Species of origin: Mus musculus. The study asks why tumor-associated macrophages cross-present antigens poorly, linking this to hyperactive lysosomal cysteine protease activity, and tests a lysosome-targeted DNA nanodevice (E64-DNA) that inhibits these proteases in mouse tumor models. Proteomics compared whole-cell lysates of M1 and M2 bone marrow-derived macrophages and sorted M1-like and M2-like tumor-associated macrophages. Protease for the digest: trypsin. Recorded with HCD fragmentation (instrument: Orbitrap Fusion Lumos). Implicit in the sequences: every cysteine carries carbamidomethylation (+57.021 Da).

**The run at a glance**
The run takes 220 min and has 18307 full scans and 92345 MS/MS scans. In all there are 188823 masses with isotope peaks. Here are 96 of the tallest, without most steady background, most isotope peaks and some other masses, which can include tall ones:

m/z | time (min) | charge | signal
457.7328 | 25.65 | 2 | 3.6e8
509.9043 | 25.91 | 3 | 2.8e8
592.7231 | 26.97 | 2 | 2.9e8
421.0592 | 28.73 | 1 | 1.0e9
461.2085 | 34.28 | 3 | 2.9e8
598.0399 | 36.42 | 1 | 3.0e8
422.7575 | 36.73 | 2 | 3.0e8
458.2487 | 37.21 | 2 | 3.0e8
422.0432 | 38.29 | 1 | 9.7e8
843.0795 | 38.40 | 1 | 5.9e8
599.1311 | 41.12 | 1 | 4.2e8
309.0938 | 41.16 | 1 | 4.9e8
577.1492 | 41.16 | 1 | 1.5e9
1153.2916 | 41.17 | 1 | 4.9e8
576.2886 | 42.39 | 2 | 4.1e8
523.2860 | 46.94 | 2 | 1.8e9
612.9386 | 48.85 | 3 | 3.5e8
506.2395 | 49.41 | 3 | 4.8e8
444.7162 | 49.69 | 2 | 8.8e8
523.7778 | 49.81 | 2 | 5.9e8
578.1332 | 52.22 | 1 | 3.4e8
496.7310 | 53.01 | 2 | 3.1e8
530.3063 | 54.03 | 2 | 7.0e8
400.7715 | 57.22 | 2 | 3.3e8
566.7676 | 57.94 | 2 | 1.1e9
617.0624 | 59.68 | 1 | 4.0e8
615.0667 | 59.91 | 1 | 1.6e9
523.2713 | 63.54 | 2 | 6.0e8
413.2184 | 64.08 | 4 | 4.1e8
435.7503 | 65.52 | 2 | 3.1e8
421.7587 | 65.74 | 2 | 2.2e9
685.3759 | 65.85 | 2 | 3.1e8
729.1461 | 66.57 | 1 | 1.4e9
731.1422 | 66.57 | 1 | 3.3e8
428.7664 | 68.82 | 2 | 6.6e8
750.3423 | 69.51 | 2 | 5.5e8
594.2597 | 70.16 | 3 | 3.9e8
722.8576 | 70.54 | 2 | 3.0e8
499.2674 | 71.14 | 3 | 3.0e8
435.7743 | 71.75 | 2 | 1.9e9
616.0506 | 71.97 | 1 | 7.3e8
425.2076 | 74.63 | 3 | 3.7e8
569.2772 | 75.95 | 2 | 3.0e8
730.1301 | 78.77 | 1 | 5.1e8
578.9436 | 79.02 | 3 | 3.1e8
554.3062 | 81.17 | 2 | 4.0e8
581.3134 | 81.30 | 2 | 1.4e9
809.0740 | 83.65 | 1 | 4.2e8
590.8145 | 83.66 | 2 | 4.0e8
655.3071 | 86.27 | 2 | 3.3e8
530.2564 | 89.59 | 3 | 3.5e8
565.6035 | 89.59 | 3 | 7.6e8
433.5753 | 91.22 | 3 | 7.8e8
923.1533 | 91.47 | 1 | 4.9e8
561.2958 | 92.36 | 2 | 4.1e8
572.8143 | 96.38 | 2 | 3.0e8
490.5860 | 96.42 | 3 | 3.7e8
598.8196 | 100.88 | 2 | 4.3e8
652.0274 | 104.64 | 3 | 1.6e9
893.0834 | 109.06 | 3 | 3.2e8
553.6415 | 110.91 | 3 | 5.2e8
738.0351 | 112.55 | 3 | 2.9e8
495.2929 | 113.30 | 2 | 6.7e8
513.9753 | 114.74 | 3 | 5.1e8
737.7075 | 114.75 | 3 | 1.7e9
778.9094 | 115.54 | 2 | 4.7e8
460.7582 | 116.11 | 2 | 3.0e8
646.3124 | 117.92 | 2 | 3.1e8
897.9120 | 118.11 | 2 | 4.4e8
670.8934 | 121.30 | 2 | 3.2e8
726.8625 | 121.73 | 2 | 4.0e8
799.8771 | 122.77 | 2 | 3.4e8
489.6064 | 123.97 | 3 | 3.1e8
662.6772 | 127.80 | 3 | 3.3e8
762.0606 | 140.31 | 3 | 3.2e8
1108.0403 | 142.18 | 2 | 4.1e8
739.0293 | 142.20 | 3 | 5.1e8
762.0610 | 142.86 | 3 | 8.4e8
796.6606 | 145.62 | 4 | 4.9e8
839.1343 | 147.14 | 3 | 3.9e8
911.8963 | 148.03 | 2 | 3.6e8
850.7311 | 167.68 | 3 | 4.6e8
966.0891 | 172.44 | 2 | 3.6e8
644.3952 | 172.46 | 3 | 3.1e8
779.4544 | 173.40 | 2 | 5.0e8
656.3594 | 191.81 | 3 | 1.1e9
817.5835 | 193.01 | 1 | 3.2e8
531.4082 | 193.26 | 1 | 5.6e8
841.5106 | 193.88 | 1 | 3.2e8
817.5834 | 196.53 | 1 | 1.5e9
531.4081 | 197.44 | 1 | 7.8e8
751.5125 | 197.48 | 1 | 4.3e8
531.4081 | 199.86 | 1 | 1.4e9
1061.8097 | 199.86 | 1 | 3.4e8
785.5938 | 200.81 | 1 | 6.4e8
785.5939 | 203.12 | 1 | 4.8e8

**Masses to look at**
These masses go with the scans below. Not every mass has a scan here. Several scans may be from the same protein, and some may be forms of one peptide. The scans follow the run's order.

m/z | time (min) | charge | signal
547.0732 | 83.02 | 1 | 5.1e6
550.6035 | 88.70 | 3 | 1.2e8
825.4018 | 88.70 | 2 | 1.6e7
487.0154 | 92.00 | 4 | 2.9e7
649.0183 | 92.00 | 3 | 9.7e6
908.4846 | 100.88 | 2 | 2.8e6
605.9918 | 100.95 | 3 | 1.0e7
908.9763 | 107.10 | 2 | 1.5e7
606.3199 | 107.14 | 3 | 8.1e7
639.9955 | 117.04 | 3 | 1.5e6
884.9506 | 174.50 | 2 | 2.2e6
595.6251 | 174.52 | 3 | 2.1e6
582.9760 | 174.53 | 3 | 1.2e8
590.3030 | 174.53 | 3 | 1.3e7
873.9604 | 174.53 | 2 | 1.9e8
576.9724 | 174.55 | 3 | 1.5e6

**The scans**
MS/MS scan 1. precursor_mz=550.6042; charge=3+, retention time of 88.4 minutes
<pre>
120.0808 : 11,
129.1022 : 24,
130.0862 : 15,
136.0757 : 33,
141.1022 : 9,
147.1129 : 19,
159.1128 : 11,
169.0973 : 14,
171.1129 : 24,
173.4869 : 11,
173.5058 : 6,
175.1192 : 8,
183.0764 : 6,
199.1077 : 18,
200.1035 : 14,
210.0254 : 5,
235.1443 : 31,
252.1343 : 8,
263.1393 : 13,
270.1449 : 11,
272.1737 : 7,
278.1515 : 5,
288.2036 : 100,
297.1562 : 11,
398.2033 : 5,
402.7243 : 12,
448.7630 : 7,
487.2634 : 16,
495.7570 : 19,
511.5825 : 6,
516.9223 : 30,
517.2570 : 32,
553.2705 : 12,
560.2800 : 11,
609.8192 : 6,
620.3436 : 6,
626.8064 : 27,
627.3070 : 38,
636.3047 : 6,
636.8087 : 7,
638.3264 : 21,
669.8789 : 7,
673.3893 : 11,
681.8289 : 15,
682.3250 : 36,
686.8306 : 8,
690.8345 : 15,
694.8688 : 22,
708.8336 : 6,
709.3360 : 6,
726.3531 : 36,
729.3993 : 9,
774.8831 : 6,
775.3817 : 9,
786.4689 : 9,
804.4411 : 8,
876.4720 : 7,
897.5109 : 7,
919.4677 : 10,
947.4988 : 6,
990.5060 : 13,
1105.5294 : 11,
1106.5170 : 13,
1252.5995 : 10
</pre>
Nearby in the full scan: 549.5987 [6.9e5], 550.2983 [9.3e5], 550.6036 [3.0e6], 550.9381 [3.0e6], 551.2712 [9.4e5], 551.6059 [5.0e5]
Fragment annotation:
y1 +K: 147.1129
y2 +M: 278.1515
y7: 804.4411
y7^2+: 402.7243
y8 +D: 919.4677
y9 +A: 990.5060
y9^2+: 495.7570
y10 +D: 1105.5294
y10^2+: 553.2705
y11 +F: 1252.5995
y11^2+: 626.8064
y12^2+ +Q: 690.8345
y13^2+ +A: 726.3531
y14^2+ +P: 774.8831
y14^3+: 516.9223
b2 +TP: 199.1077
b3 +A: 270.1449
b4 +Q: 398.2033
b13^2+: 686.8306
y1-H2O: 129.1022
y1-NH3: 130.0862
y12-H2O^2+: 681.8289
y12-NH3^2+: 682.3250
b3-H2O: 252.1343
a2: 171.1129
int PAQ: 297.1562
imm F: 120.0808
y14^3+ isotope: 517.2570
y11^2+ isotope: 627.3070
y14^2+ isotope: 775.3817
Suggested sequence: TPAQFDADELRGAMK 99%
Protein: Annexin A1 (Anxa1, P10107)

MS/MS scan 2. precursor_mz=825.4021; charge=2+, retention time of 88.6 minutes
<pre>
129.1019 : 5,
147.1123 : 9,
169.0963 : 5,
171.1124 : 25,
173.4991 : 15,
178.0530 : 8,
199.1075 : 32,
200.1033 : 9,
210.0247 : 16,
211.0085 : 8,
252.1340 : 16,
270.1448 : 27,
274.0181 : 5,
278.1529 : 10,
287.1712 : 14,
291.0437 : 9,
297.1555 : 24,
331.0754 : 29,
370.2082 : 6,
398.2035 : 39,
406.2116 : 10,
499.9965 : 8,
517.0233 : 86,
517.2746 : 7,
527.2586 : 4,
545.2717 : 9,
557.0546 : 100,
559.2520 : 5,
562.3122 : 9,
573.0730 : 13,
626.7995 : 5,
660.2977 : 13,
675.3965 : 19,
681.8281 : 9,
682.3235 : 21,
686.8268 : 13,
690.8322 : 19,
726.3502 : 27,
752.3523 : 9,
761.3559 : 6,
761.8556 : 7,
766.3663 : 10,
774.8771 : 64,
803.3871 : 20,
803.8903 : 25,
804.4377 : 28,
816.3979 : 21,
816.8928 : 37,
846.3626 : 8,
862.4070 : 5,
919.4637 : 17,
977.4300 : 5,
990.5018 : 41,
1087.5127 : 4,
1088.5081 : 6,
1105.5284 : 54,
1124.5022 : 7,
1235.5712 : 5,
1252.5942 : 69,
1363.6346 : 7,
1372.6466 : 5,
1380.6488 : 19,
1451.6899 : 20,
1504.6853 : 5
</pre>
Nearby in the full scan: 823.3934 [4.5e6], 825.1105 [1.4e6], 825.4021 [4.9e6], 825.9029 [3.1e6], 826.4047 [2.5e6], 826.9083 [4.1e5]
Same neutral mass as scan 1, at another charge and at about the same time. Recurring here: scan 1's y8, y9, y10, y11, y11^2+, y12^2+, y13^2+ and y14^2+.
Fragment annotation:
y1 +K: 147.1123
y2 +M: 278.1529
y4 +GA: 406.2116
y5 +R: 562.3122
y6 +L: 675.3965
y7 +E: 804.4377
y8 +D: 919.4637
y9 +A: 990.5018
y10 +D: 1105.5284
y11 +F: 1252.5942
y11^2+: 626.7995
y12 +Q: 1380.6488
y12^2+: 690.8322
y13 +A: 1451.6899
y13^2+: 726.3502
y14^2+ +P: 774.8771
b2 +TP: 199.1075
b3 +A: 270.1448
b4 +Q: 398.2035
b5 +F: 545.2717
b6 +D: 660.2977
b8 +AD: 846.3626
b13: 1372.6466
b13^2+: 686.8268
b14^2+ +M: 752.3523
y1-H2O: 129.1019
y10-H2O: 1087.5127
y11-NH3: 1235.5712
y12-NH3: 1363.6346
y12-H2O^2+: 681.8281
y12-NH3^2+: 682.3235
y14-NH3^2+: 766.3663
b3-H2O: 252.1340
b5-H2O: 527.2586
a2: 171.1124
a4: 370.2082
a5: 517.2746
p-H2O^2+: 816.3979
p-NH3^2+: 816.8928
int PA: 169.0963
int AQ: 200.1033
int PAQ: 297.1555
int PAQFD: 559.2520
Suggested sequence: TPAQFDADELRGAMK 99%
Protein: Annexin A1 (Anxa1, P10107)

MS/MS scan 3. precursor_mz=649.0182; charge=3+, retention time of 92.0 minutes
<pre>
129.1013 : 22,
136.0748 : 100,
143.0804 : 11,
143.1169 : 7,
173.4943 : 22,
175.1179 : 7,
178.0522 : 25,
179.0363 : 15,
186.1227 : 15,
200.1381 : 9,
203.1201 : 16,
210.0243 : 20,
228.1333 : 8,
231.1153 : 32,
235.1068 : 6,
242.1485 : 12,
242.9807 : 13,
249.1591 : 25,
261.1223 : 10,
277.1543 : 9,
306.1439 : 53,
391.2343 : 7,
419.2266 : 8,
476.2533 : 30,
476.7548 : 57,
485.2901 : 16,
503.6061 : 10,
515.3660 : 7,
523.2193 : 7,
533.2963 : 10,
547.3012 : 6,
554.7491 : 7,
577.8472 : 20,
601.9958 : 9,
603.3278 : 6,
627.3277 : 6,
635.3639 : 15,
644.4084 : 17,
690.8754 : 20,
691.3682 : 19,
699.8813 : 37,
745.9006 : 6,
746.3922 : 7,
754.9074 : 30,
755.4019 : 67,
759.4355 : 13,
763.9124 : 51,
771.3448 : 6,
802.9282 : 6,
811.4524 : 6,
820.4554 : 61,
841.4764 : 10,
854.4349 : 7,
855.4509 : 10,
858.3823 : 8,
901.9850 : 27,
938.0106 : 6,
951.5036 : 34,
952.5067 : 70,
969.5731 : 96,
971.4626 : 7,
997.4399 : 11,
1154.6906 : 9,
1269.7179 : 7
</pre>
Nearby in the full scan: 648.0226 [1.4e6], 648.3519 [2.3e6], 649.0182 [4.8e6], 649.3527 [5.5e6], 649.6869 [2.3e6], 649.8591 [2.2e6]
Fragment annotation:
y4: 515.3660
y5 +E: 644.4084
y6 +D: 759.4355
y8 +PL: 969.5731
y8^2+: 485.2901
y10 +GK: 1154.6906
y10^2+: 577.8472
y11 +N[+0.9840]: 1269.7179
y11^2+: 635.3639
y12^2+ +E: 699.8813
y13^2+ +Q: 763.9124
y14^2+ +L: 820.4554
y14^3+: 547.3012
y15^2+ +Y: 901.9850
b2 +AA: 143.0804
b3 +Y: 306.1439
b4 +L: 419.2266
y1-H2O: 129.1013
y3-NH3^2+: 200.1381
y12-H2O^2+: 690.8754
y12-NH3^2+: 691.3682
y13-H2O^2+: 754.9074
y13-NH3^2+: 755.4019
y14-H2O^2+: 811.4524
a4: 391.2343
int GK: 186.1227
int AY: 235.1068
int LQ: 242.1485
int YL-CO: 249.1591
int YL: 277.1543
int AYLQ: 476.2533
imm Y: 136.0748
Suggested sequence: AAYLQEN[+0.9840]GKPLDEVLRK 99%
Protein: Annexin A1 (Anxa1, P10107)

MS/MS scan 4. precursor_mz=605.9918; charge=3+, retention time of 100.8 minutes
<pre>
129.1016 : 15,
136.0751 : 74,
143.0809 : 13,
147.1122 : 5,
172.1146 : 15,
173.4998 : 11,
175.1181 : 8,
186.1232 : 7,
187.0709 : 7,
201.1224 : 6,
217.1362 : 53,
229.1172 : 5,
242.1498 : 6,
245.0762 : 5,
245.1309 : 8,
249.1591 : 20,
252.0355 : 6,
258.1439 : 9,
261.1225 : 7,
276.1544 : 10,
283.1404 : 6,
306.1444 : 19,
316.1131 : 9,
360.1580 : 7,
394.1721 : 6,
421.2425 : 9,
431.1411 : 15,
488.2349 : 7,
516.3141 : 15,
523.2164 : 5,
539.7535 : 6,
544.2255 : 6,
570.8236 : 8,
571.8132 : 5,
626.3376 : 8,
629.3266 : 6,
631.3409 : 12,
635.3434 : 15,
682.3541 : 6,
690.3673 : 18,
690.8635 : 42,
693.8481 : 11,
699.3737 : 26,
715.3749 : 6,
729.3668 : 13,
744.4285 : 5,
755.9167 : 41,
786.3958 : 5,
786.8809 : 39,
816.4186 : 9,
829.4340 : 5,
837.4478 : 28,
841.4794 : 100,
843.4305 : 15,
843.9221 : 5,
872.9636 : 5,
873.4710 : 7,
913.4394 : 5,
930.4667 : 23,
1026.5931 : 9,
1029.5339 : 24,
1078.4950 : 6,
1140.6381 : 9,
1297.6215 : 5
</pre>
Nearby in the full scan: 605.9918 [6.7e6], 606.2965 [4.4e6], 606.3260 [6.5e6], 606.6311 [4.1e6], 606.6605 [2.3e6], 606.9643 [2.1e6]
Against scan 3, the neutral mass is about 129.08 Da lighter. The peaks in common include scan 3's b2 and b3. Moved by the same mass, divided by the ion's charge: that scan's y11 to 1140.6381 (y10 here), y11^2+ to 570.8236 (y10^2+ here), y12^2+ to 635.3434 (y11^2+ here), y13^2+ to 699.3737 (y12^2+ here), y14^2+ to 755.9167 (y13^2+ here).
Fragment annotation:
y1 +R: 175.1181
y4 +EVL: 516.3141
y5 +D: 631.3409
y6 +L: 744.4285
y7 +P: 841.4794
y7^2+: 421.2425
y9 +GK: 1026.5931
y10 +N: 1140.6381
y10^2+: 570.8236
y11^2+ +E: 635.3434
y12^2+ +Q: 699.3737
y13^2+ +L: 755.9167
y14^2+ +Y: 837.4478
y15^2+ +A: 872.9636
b2 +AA: 143.0809
b3 +Y: 306.1444
y11-H2O^2+: 626.3376
y12-H2O^2+: 690.3673
y12-NH3^2+: 690.8635
int GK: 186.1232
int LD-CO: 201.1224
int LD: 229.1172
int LQ: 242.1498
int DE: 245.0762
imm Y: 136.0751
y15^2+ isotope: 873.4710
Suggested sequence: AAYLQENGKPLDEVLR 99%
Protein: Annexin A1 (Anxa1, P10107)
Another precursor seems to contribute: MLDAEDIVNTARPDEK [z=3] - y1 147.1122, b2 245.1309, y2 276.1544, b3 360.1580, y4 488.2349, y6 715.3749, y7 816.4186, y8 930.4667, y9 1029.5339

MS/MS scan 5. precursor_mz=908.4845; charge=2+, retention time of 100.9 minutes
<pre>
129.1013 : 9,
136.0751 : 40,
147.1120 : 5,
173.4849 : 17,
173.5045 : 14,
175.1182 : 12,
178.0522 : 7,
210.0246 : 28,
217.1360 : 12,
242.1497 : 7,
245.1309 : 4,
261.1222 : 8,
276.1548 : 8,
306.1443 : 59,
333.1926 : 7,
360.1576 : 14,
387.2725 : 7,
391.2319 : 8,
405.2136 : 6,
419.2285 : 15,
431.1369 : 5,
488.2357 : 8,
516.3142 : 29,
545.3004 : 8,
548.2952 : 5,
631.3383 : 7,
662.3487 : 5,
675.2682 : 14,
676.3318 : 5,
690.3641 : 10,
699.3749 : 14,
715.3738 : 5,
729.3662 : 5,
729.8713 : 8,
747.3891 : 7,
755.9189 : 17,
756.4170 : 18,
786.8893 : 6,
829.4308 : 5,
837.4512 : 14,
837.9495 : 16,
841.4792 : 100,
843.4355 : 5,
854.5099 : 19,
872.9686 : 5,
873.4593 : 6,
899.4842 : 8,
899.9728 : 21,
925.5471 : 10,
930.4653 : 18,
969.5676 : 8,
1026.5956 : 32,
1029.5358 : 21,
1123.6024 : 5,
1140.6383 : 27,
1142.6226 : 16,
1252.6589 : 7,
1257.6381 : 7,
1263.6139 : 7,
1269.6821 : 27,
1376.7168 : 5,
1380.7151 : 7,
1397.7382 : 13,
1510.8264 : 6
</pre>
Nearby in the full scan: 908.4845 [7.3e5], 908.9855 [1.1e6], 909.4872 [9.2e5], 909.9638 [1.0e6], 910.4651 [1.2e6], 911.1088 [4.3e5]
The same neutral mass as scan 4, at another charge and at about the same time. The peaks in common include scan 4's y5, y7, y9, y10, y12^2+, y13^2+, y14^2+ and y15^2+.
Fragment annotation:
y1 +R: 175.1182
y3 +VL: 387.2725
y4 +E: 516.3142
y5 +D: 631.3383
y7 +PL: 841.4792
y8 +K: 969.5676
y9 +G: 1026.5956
y10 +N: 1140.6383
y11 +E: 1269.6821
y12 +Q: 1397.7382
y12^2+: 699.3749
y13 +L: 1510.8264
y13^2+: 755.9189
y14^2+ +Y: 837.4512
y15^2+ +A: 872.9686
b3 +AAY: 306.1443
b4 +L: 419.2285
b6 +QE: 676.3318
y10-NH3: 1123.6024
y11-NH3: 1252.6589
y12-NH3: 1380.7151
y12-H2O^2+: 690.3641
a4: 391.2319
p-H2O^2+: 899.4842
p-NH3^2+: 899.9728
int LQ: 242.1497
int YLQ: 405.2136
imm Y: 136.0751
y13^2+ isotope: 756.4170
y14^2+ isotope: 837.9495
Suggested sequence: AAYLQENGKPLDEVLR 99%
Protein: Annexin A1 (Anxa1, P10107)
Another precursor seems to contribute: MLDAEDIVNTARPDEK [z=2] - y1 147.1120, b2 245.1309, y2 276.1548, b3 360.1576, y4 488.2357, b6 675.2682, y6 715.3738, y8 930.4653, y9 1029.5358, y10 1142.6226, y11 1257.6381

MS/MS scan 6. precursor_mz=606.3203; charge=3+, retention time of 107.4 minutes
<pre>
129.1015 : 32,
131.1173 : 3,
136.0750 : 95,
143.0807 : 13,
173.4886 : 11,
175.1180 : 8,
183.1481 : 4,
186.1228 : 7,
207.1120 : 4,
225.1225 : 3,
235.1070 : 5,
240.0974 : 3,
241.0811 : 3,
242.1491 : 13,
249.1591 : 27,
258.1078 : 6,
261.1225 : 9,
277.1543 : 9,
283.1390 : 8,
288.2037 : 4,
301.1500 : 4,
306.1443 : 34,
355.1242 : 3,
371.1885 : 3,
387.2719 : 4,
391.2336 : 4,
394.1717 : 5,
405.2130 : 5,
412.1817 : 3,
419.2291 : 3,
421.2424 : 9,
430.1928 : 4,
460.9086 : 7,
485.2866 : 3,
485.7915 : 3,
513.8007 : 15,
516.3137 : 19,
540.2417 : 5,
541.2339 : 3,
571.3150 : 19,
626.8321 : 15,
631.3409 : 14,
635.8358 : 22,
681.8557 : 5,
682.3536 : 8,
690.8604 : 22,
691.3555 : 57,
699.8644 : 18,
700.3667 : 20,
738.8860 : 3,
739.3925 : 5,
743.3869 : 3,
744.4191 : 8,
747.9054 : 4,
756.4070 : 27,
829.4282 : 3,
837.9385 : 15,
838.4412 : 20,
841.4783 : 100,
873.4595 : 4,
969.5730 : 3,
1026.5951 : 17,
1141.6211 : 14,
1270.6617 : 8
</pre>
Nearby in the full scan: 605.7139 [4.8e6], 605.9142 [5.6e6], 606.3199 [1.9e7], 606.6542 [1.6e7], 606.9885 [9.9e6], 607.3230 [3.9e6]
Relative to scan 5, this peptide measures about 0.98 Da heavier. The peaks in common include scan 5's b4, y1, y3, y4, y5, y7, y8 and y9. Shifted by that mass, divided by the ion's charge: that scan's y10 to 1141.6211, y11 to 1270.6617, y12^2+ to 699.8644, y13^2+ to 756.4070, y14^2+ to 837.9385.
Fragment annotation:
y1 +R: 175.1180
y2 +L: 288.2037
y3 +V: 387.2719
y4 +E: 516.3137
y5 +D: 631.3409
y6 +L: 744.4191
y7 +P: 841.4783
y7^2+: 421.2424
y8 +K: 969.5730
y8^2+: 485.2866
y9 +G: 1026.5951
y9^2+: 513.8007
y10 +N[+0.9840]: 1141.6211
y10^2+: 571.3150
y11 +E: 1270.6617
y11^2+: 635.8358
y12^2+ +Q: 699.8644
y13^2+ +L: 756.4070
y14^2+ +Y: 837.9385
y15^2+ +A: 873.4595
b2 +AA: 143.0807
b3 +Y: 306.1443
b4 +L: 419.2291
y11-H2O^2+: 626.8321
y12-H2O^2+: 690.8604
y12-NH3^2+: 691.3555
y14-NH3^2+: 829.4282
a4: 391.2336
int GK: 186.1228
int AY-CO: 207.1120
int AY: 235.1070
int QE-H2O: 240.0974
int LQ: 242.1491
int YL-CO: 249.1591
int QE: 258.1078
int YL: 277.1543
int N[+0.9840]GK: 301.1500
int YLQ: 405.2130
int EN[+0.9840]GK: 430.1928
imm Y: 136.0750
y8^2+ isotope: 485.7915
y12^2+ isotope: 700.3667
y14^2+ isotope: 838.4412
Suggested sequence: AAYLQEN[+0.9840]GKPLDEVLR 99%
Protein: Annexin A1 (Anxa1, P10107)

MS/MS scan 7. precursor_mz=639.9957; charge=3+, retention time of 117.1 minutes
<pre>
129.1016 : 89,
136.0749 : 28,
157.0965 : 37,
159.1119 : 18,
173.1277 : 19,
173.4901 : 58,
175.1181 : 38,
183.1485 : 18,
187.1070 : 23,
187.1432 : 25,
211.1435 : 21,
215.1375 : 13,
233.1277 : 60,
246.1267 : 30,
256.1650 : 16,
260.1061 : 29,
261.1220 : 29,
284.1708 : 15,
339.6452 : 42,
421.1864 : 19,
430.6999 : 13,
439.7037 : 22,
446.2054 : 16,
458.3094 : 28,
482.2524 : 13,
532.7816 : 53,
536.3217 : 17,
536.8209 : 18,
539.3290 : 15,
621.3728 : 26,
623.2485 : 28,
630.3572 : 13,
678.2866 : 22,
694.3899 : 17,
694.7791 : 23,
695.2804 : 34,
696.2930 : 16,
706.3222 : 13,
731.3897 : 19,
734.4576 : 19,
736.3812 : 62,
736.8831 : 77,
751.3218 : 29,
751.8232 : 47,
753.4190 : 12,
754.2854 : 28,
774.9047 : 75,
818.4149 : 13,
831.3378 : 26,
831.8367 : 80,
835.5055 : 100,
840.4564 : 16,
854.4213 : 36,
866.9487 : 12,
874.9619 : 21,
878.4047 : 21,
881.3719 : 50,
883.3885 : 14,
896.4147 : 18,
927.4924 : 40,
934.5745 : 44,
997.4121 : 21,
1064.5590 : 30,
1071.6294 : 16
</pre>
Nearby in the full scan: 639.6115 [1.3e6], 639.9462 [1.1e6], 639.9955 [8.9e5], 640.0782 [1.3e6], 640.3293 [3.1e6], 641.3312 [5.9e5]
Fragment annotation:
y2 +HK: 284.1708
y5 +AAL: 539.3290
y7 +DV: 753.4190
y8 +S: 840.4564
y9 +S: 927.4924
y14^2+: 736.3812
b2 +VS: 187.1070
y1-H2O: 129.1016
y6-NH3: 621.3728
a2: 159.1119
a3: 256.1650
imm Y: 136.0749
y14^2+ isotope: 736.8831
Suggested sequence: VSPYPSFNVSSDVAALHK 90%
Protein: Annexin A1 (Anxa1, P10107)

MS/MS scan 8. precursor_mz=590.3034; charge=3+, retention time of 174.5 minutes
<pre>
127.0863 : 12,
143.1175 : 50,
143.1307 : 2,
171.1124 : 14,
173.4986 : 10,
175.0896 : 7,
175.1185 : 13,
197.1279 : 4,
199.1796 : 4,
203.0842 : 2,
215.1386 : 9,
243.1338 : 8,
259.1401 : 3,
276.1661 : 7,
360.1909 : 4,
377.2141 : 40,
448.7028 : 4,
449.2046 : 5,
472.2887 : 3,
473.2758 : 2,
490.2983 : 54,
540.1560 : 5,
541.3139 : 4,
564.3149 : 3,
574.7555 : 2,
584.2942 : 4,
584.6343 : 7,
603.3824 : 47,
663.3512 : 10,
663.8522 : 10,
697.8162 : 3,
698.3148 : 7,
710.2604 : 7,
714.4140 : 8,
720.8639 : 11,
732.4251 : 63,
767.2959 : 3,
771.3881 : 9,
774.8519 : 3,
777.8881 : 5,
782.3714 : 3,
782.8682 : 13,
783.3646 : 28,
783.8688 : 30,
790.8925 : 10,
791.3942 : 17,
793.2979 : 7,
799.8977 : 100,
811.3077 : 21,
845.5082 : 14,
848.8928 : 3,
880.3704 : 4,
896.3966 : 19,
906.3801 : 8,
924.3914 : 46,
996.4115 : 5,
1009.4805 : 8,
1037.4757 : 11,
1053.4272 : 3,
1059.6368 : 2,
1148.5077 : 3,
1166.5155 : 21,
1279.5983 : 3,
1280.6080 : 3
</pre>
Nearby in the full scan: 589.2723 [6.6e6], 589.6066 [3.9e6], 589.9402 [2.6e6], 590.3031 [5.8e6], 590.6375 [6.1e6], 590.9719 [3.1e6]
Fragment annotation:
y1 +R: 175.1185
y2 +T: 276.1661
y3 +T: 377.2141
y4 +L: 490.2983
y5 +I: 603.3824
y6 +E: 732.4251
y7 +I: 845.5082
y9 +TL: 1059.6368
y11^2+ +ED[+21.9819]: 663.3512
y12^2+ +D: 720.8639
y13^2+ +T: 771.3881
y14^2+ +G: 799.8977
b2 +GL: 171.1124
b7: 710.2604
b8 +T: 811.3077
b9 +L: 924.3914
b10 +I: 1037.4757
b11 +E: 1166.5155
b12 +I: 1279.5983
y2-NH3: 259.1401
y3-NH3: 360.1909
y4-H2O: 472.2887
y4-NH3: 473.2758
y6-H2O: 714.4140
y14-H2O^2+: 790.8925
b8-H2O: 793.2979
b9-H2O: 906.3801
b11-H2O: 1148.5077
a2: 143.1175
a9: 896.3966
a10: 1009.4805
p-H2O^3+: 584.2942
int TL-H2O: 197.1279
int TL: 215.1386
int IE: 243.1338
p-H2O^3+ isotope: 584.6343
y11^2+ isotope: 663.8522
y14-H2O^2+ isotope: 791.3942
b12 isotope: 1280.6080
Suggested sequence: GLGTDEDTLIEILTTR with a sodium ion in place of a proton (+21.982 Da); the site is not settled 90%
Protein: Annexin A1 (Anxa1, P10107)

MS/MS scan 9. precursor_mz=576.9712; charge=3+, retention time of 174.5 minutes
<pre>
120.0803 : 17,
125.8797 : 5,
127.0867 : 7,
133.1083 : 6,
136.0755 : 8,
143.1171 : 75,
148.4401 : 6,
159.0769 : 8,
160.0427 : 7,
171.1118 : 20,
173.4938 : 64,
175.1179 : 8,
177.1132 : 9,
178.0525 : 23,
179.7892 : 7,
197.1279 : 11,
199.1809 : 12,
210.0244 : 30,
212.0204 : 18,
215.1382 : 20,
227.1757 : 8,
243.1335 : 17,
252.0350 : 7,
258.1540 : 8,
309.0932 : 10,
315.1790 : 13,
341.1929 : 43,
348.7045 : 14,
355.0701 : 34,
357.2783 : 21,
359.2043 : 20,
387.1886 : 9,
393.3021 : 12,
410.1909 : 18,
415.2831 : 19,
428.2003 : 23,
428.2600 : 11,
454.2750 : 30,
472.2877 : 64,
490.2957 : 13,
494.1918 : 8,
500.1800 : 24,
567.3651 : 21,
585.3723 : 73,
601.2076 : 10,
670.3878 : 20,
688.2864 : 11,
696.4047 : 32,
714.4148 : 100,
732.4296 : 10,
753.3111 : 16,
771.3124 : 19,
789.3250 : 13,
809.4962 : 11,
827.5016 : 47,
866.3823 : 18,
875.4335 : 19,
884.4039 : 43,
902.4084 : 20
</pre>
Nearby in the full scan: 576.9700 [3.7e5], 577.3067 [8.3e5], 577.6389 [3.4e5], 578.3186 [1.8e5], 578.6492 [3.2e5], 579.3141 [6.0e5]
Fragment annotation: -
Suggested sequence: no peptide assigned

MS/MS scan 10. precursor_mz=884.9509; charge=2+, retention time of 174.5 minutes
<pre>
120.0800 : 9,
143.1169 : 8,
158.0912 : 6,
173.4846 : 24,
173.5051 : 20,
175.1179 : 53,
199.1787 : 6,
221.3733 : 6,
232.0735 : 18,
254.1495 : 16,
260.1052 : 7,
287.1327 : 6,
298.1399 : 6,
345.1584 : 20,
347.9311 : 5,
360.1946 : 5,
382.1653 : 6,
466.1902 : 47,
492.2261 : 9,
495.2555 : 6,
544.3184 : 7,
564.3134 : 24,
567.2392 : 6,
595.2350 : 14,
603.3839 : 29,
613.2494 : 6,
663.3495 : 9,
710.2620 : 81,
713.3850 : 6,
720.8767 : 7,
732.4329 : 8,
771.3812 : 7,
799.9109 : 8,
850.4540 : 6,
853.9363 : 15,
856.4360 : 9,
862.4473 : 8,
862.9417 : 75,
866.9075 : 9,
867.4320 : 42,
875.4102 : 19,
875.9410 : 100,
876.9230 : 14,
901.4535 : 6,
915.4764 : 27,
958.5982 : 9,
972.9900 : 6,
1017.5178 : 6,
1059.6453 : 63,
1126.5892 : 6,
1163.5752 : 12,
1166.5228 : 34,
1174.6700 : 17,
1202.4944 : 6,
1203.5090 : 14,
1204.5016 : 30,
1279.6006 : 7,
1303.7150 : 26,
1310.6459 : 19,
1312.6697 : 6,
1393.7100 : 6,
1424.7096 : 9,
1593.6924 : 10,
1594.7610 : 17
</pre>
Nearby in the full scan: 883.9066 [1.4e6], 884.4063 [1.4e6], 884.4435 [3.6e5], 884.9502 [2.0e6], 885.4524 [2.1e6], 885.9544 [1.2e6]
The same neutral mass as scan 8, in a different charge state and at about the same time. A modification may sit on another residue here, which would move the fragments between the two sites. Shared peaks include that scan's b12, y1, y5, y6, y9, y12^2+, y13^2+ and y14^2+.
Fragment annotation:
y1 +R: 175.1179
y5: 603.3839
y6 +E: 732.4329
y8 +LI: 958.5982
y9 +T: 1059.6453
y10 +D: 1174.6700
y11 +E: 1303.7150
y12^2+ +D[+21.9819]: 720.8767
y13^2+ +T: 771.3812
y14^2+ +G: 799.9109
y15^2+ +L: 856.4360
b5: 466.1902
b6 +E: 595.2350
b7 +D: 710.2620
b11: 1166.5228
b12 +I: 1279.6006
b15 +LTT: 1594.7610
y1-NH3: 158.0912
y3-NH3: 360.1946
a2: 143.1169
a6: 567.2392
p-H2O^2+: 875.9410
Suggested sequence: GLGTDEDTLIEILTTR + a sodium ion in place of a proton (+21.982 Da) (site open) 90%
Protein: Annexin A1 (Anxa1, P10107)

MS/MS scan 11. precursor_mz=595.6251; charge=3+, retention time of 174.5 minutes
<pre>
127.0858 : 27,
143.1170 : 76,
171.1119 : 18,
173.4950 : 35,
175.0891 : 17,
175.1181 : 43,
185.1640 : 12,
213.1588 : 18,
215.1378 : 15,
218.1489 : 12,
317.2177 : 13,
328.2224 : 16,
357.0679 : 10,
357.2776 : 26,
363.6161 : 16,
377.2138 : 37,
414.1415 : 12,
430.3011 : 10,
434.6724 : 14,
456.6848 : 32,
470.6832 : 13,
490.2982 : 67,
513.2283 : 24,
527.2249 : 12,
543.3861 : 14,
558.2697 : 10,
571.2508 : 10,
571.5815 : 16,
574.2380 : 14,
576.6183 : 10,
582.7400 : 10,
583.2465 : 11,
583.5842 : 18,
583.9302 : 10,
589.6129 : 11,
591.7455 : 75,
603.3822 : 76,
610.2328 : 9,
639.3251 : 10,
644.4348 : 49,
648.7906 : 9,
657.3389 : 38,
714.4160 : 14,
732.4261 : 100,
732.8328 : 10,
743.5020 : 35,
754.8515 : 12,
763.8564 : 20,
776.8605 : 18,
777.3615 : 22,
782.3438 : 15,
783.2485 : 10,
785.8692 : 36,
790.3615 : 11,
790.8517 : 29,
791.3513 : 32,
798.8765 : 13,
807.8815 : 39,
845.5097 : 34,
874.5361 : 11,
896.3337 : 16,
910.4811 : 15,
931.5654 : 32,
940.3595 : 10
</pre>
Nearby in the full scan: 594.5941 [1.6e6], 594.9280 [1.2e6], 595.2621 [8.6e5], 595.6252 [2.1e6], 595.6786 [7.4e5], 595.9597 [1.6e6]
Fragment annotation:
y1 +R: 175.1181
y3 +TT: 377.2138
y4 +L: 490.2982
y5 +I: 603.3822
y6 +E: 732.4261
y7 +I: 845.5097
y14^2+: 807.8815
y15^3+ +L: 576.6183
b2 +GL: 171.1119
b9: 940.3595
y6-H2O: 714.4160
y14-H2O^2+: 798.8765
a2: 143.1170
int TLI: 328.2224
Suggested sequence: GLGTDEDTLIEILTTR + a calcium ion in place of two protons (+37.947 Da) (site open) 40%
Protein: Annexin A1 (Anxa1, P10107), if the peptide is right

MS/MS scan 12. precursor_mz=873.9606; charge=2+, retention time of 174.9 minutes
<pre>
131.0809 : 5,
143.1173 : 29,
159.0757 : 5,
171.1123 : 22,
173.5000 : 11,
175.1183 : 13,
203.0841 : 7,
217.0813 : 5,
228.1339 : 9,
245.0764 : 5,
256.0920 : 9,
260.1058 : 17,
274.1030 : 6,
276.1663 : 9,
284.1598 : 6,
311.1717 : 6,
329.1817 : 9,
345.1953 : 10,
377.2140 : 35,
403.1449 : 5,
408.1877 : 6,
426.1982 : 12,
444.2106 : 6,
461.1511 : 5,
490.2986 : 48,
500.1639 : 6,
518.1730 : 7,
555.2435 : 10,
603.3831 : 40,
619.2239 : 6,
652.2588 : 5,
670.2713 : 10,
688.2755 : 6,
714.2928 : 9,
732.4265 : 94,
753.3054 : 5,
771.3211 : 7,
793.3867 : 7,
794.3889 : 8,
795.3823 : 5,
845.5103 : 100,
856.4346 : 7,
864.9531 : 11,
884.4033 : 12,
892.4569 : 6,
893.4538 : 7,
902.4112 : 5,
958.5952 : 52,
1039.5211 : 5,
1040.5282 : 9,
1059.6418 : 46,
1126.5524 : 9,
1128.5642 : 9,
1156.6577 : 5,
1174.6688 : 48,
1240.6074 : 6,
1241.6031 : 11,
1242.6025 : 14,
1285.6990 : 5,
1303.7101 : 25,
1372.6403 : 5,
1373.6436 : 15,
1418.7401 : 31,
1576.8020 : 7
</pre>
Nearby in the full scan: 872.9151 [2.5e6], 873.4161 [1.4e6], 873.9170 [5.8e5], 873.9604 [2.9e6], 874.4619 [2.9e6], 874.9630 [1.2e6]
Relative to scan 10, the neutral mass is about 21.98 Da lighter. Recurring here: scan 10's y1, y5, y6, y8, y9, y10 and y11. Moved by the same mass: that scan's b5 to 444.2106, b7 to 688.2755.
Fragment annotation:
y1 +R: 175.1183
y2 +T: 276.1663
y3 +T: 377.2140
y4 +L: 490.2986
y5 +I: 603.3831
y6 +E: 732.4265
y7 +I: 845.5103
y8 +L: 958.5952
y9 +T: 1059.6418
y10 +D: 1174.6688
y11 +E: 1303.7101
y12 +D: 1418.7401
y14 +GT: 1576.8020
b2 +GL: 171.1123
b3 +G: 228.1339
b4 +T: 329.1817
b5 +D: 444.2106
b7 +ED: 688.2755
b9 +TL: 902.4112
y10-H2O: 1156.6577
y11-H2O: 1285.6990
b4-H2O: 311.1717
b5-H2O: 426.1982
b6-H2O: 555.2435
b7-H2O: 670.2713
b8-H2O: 771.3211
b9-H2O: 884.4033
a2: 143.1173
p-H2O^2+: 864.9531
int GT-CO: 131.0809
int GT: 159.0757
int TD: 217.0813
int DE: 245.0764
int GTD-H2O: 256.0920
int GTD: 274.1030
int GTDE: 403.1449
int TDED: 461.1511
Suggested sequence: GLGTDEDTLIEILTTR 99%
Protein: Annexin A1 (Anxa1, P10107)

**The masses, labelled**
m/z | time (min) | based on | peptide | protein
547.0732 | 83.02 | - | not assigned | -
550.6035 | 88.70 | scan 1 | TPAQFDADELRGAMK | Anxa1
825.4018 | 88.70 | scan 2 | TPAQFDADELRGAMK | Anxa1
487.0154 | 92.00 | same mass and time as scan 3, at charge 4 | AAYLQEN[+0.9840]GKPLDEVLRK | Anxa1
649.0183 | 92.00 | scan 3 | AAYLQEN[+0.9840]GKPLDEVLRK | Anxa1
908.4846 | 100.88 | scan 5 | AAYLQENGKPLDEVLR | Anxa1
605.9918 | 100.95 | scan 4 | AAYLQENGKPLDEVLR | Anxa1
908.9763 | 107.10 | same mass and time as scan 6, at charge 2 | AAYLQEN[+0.9840]GKPLDEVLR | Anxa1
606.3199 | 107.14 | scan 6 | AAYLQEN[+0.9840]GKPLDEVLR | Anxa1
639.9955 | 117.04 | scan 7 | VSPYPSFNVSSDVAALHK | Anxa1
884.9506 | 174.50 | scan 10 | GLGTDEDTLIEILTTR with a sodium ion in place of a proton (+21.982 Da); the site is not settled | Anxa1
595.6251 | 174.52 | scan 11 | GLGTDEDTLIEILTTR with a calcium ion in place of two protons (+37.947 Da); the site is not settled (only a guess) | Anxa1, if the peptide is right
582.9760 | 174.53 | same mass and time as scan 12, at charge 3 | GLGTDEDTLIEILTTR | Anxa1
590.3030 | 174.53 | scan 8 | GLGTDEDTLIEILTTR and a sodium ion in place of a proton (+21.982 Da), position not fixed by the fragments | Anxa1
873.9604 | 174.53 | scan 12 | GLGTDEDTLIEILTTR | Anxa1
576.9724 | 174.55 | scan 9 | not assigned | -

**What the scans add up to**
- Scans 1, 2, 3, 4, 5, 6, 7, 8, 10 and 12: 5 peptides of Annexin A1 (Anxa1, P10107). These scans cover residues 36-53, 82-98 and 114-144 of its 346 residues. Scan 11 may belong here too.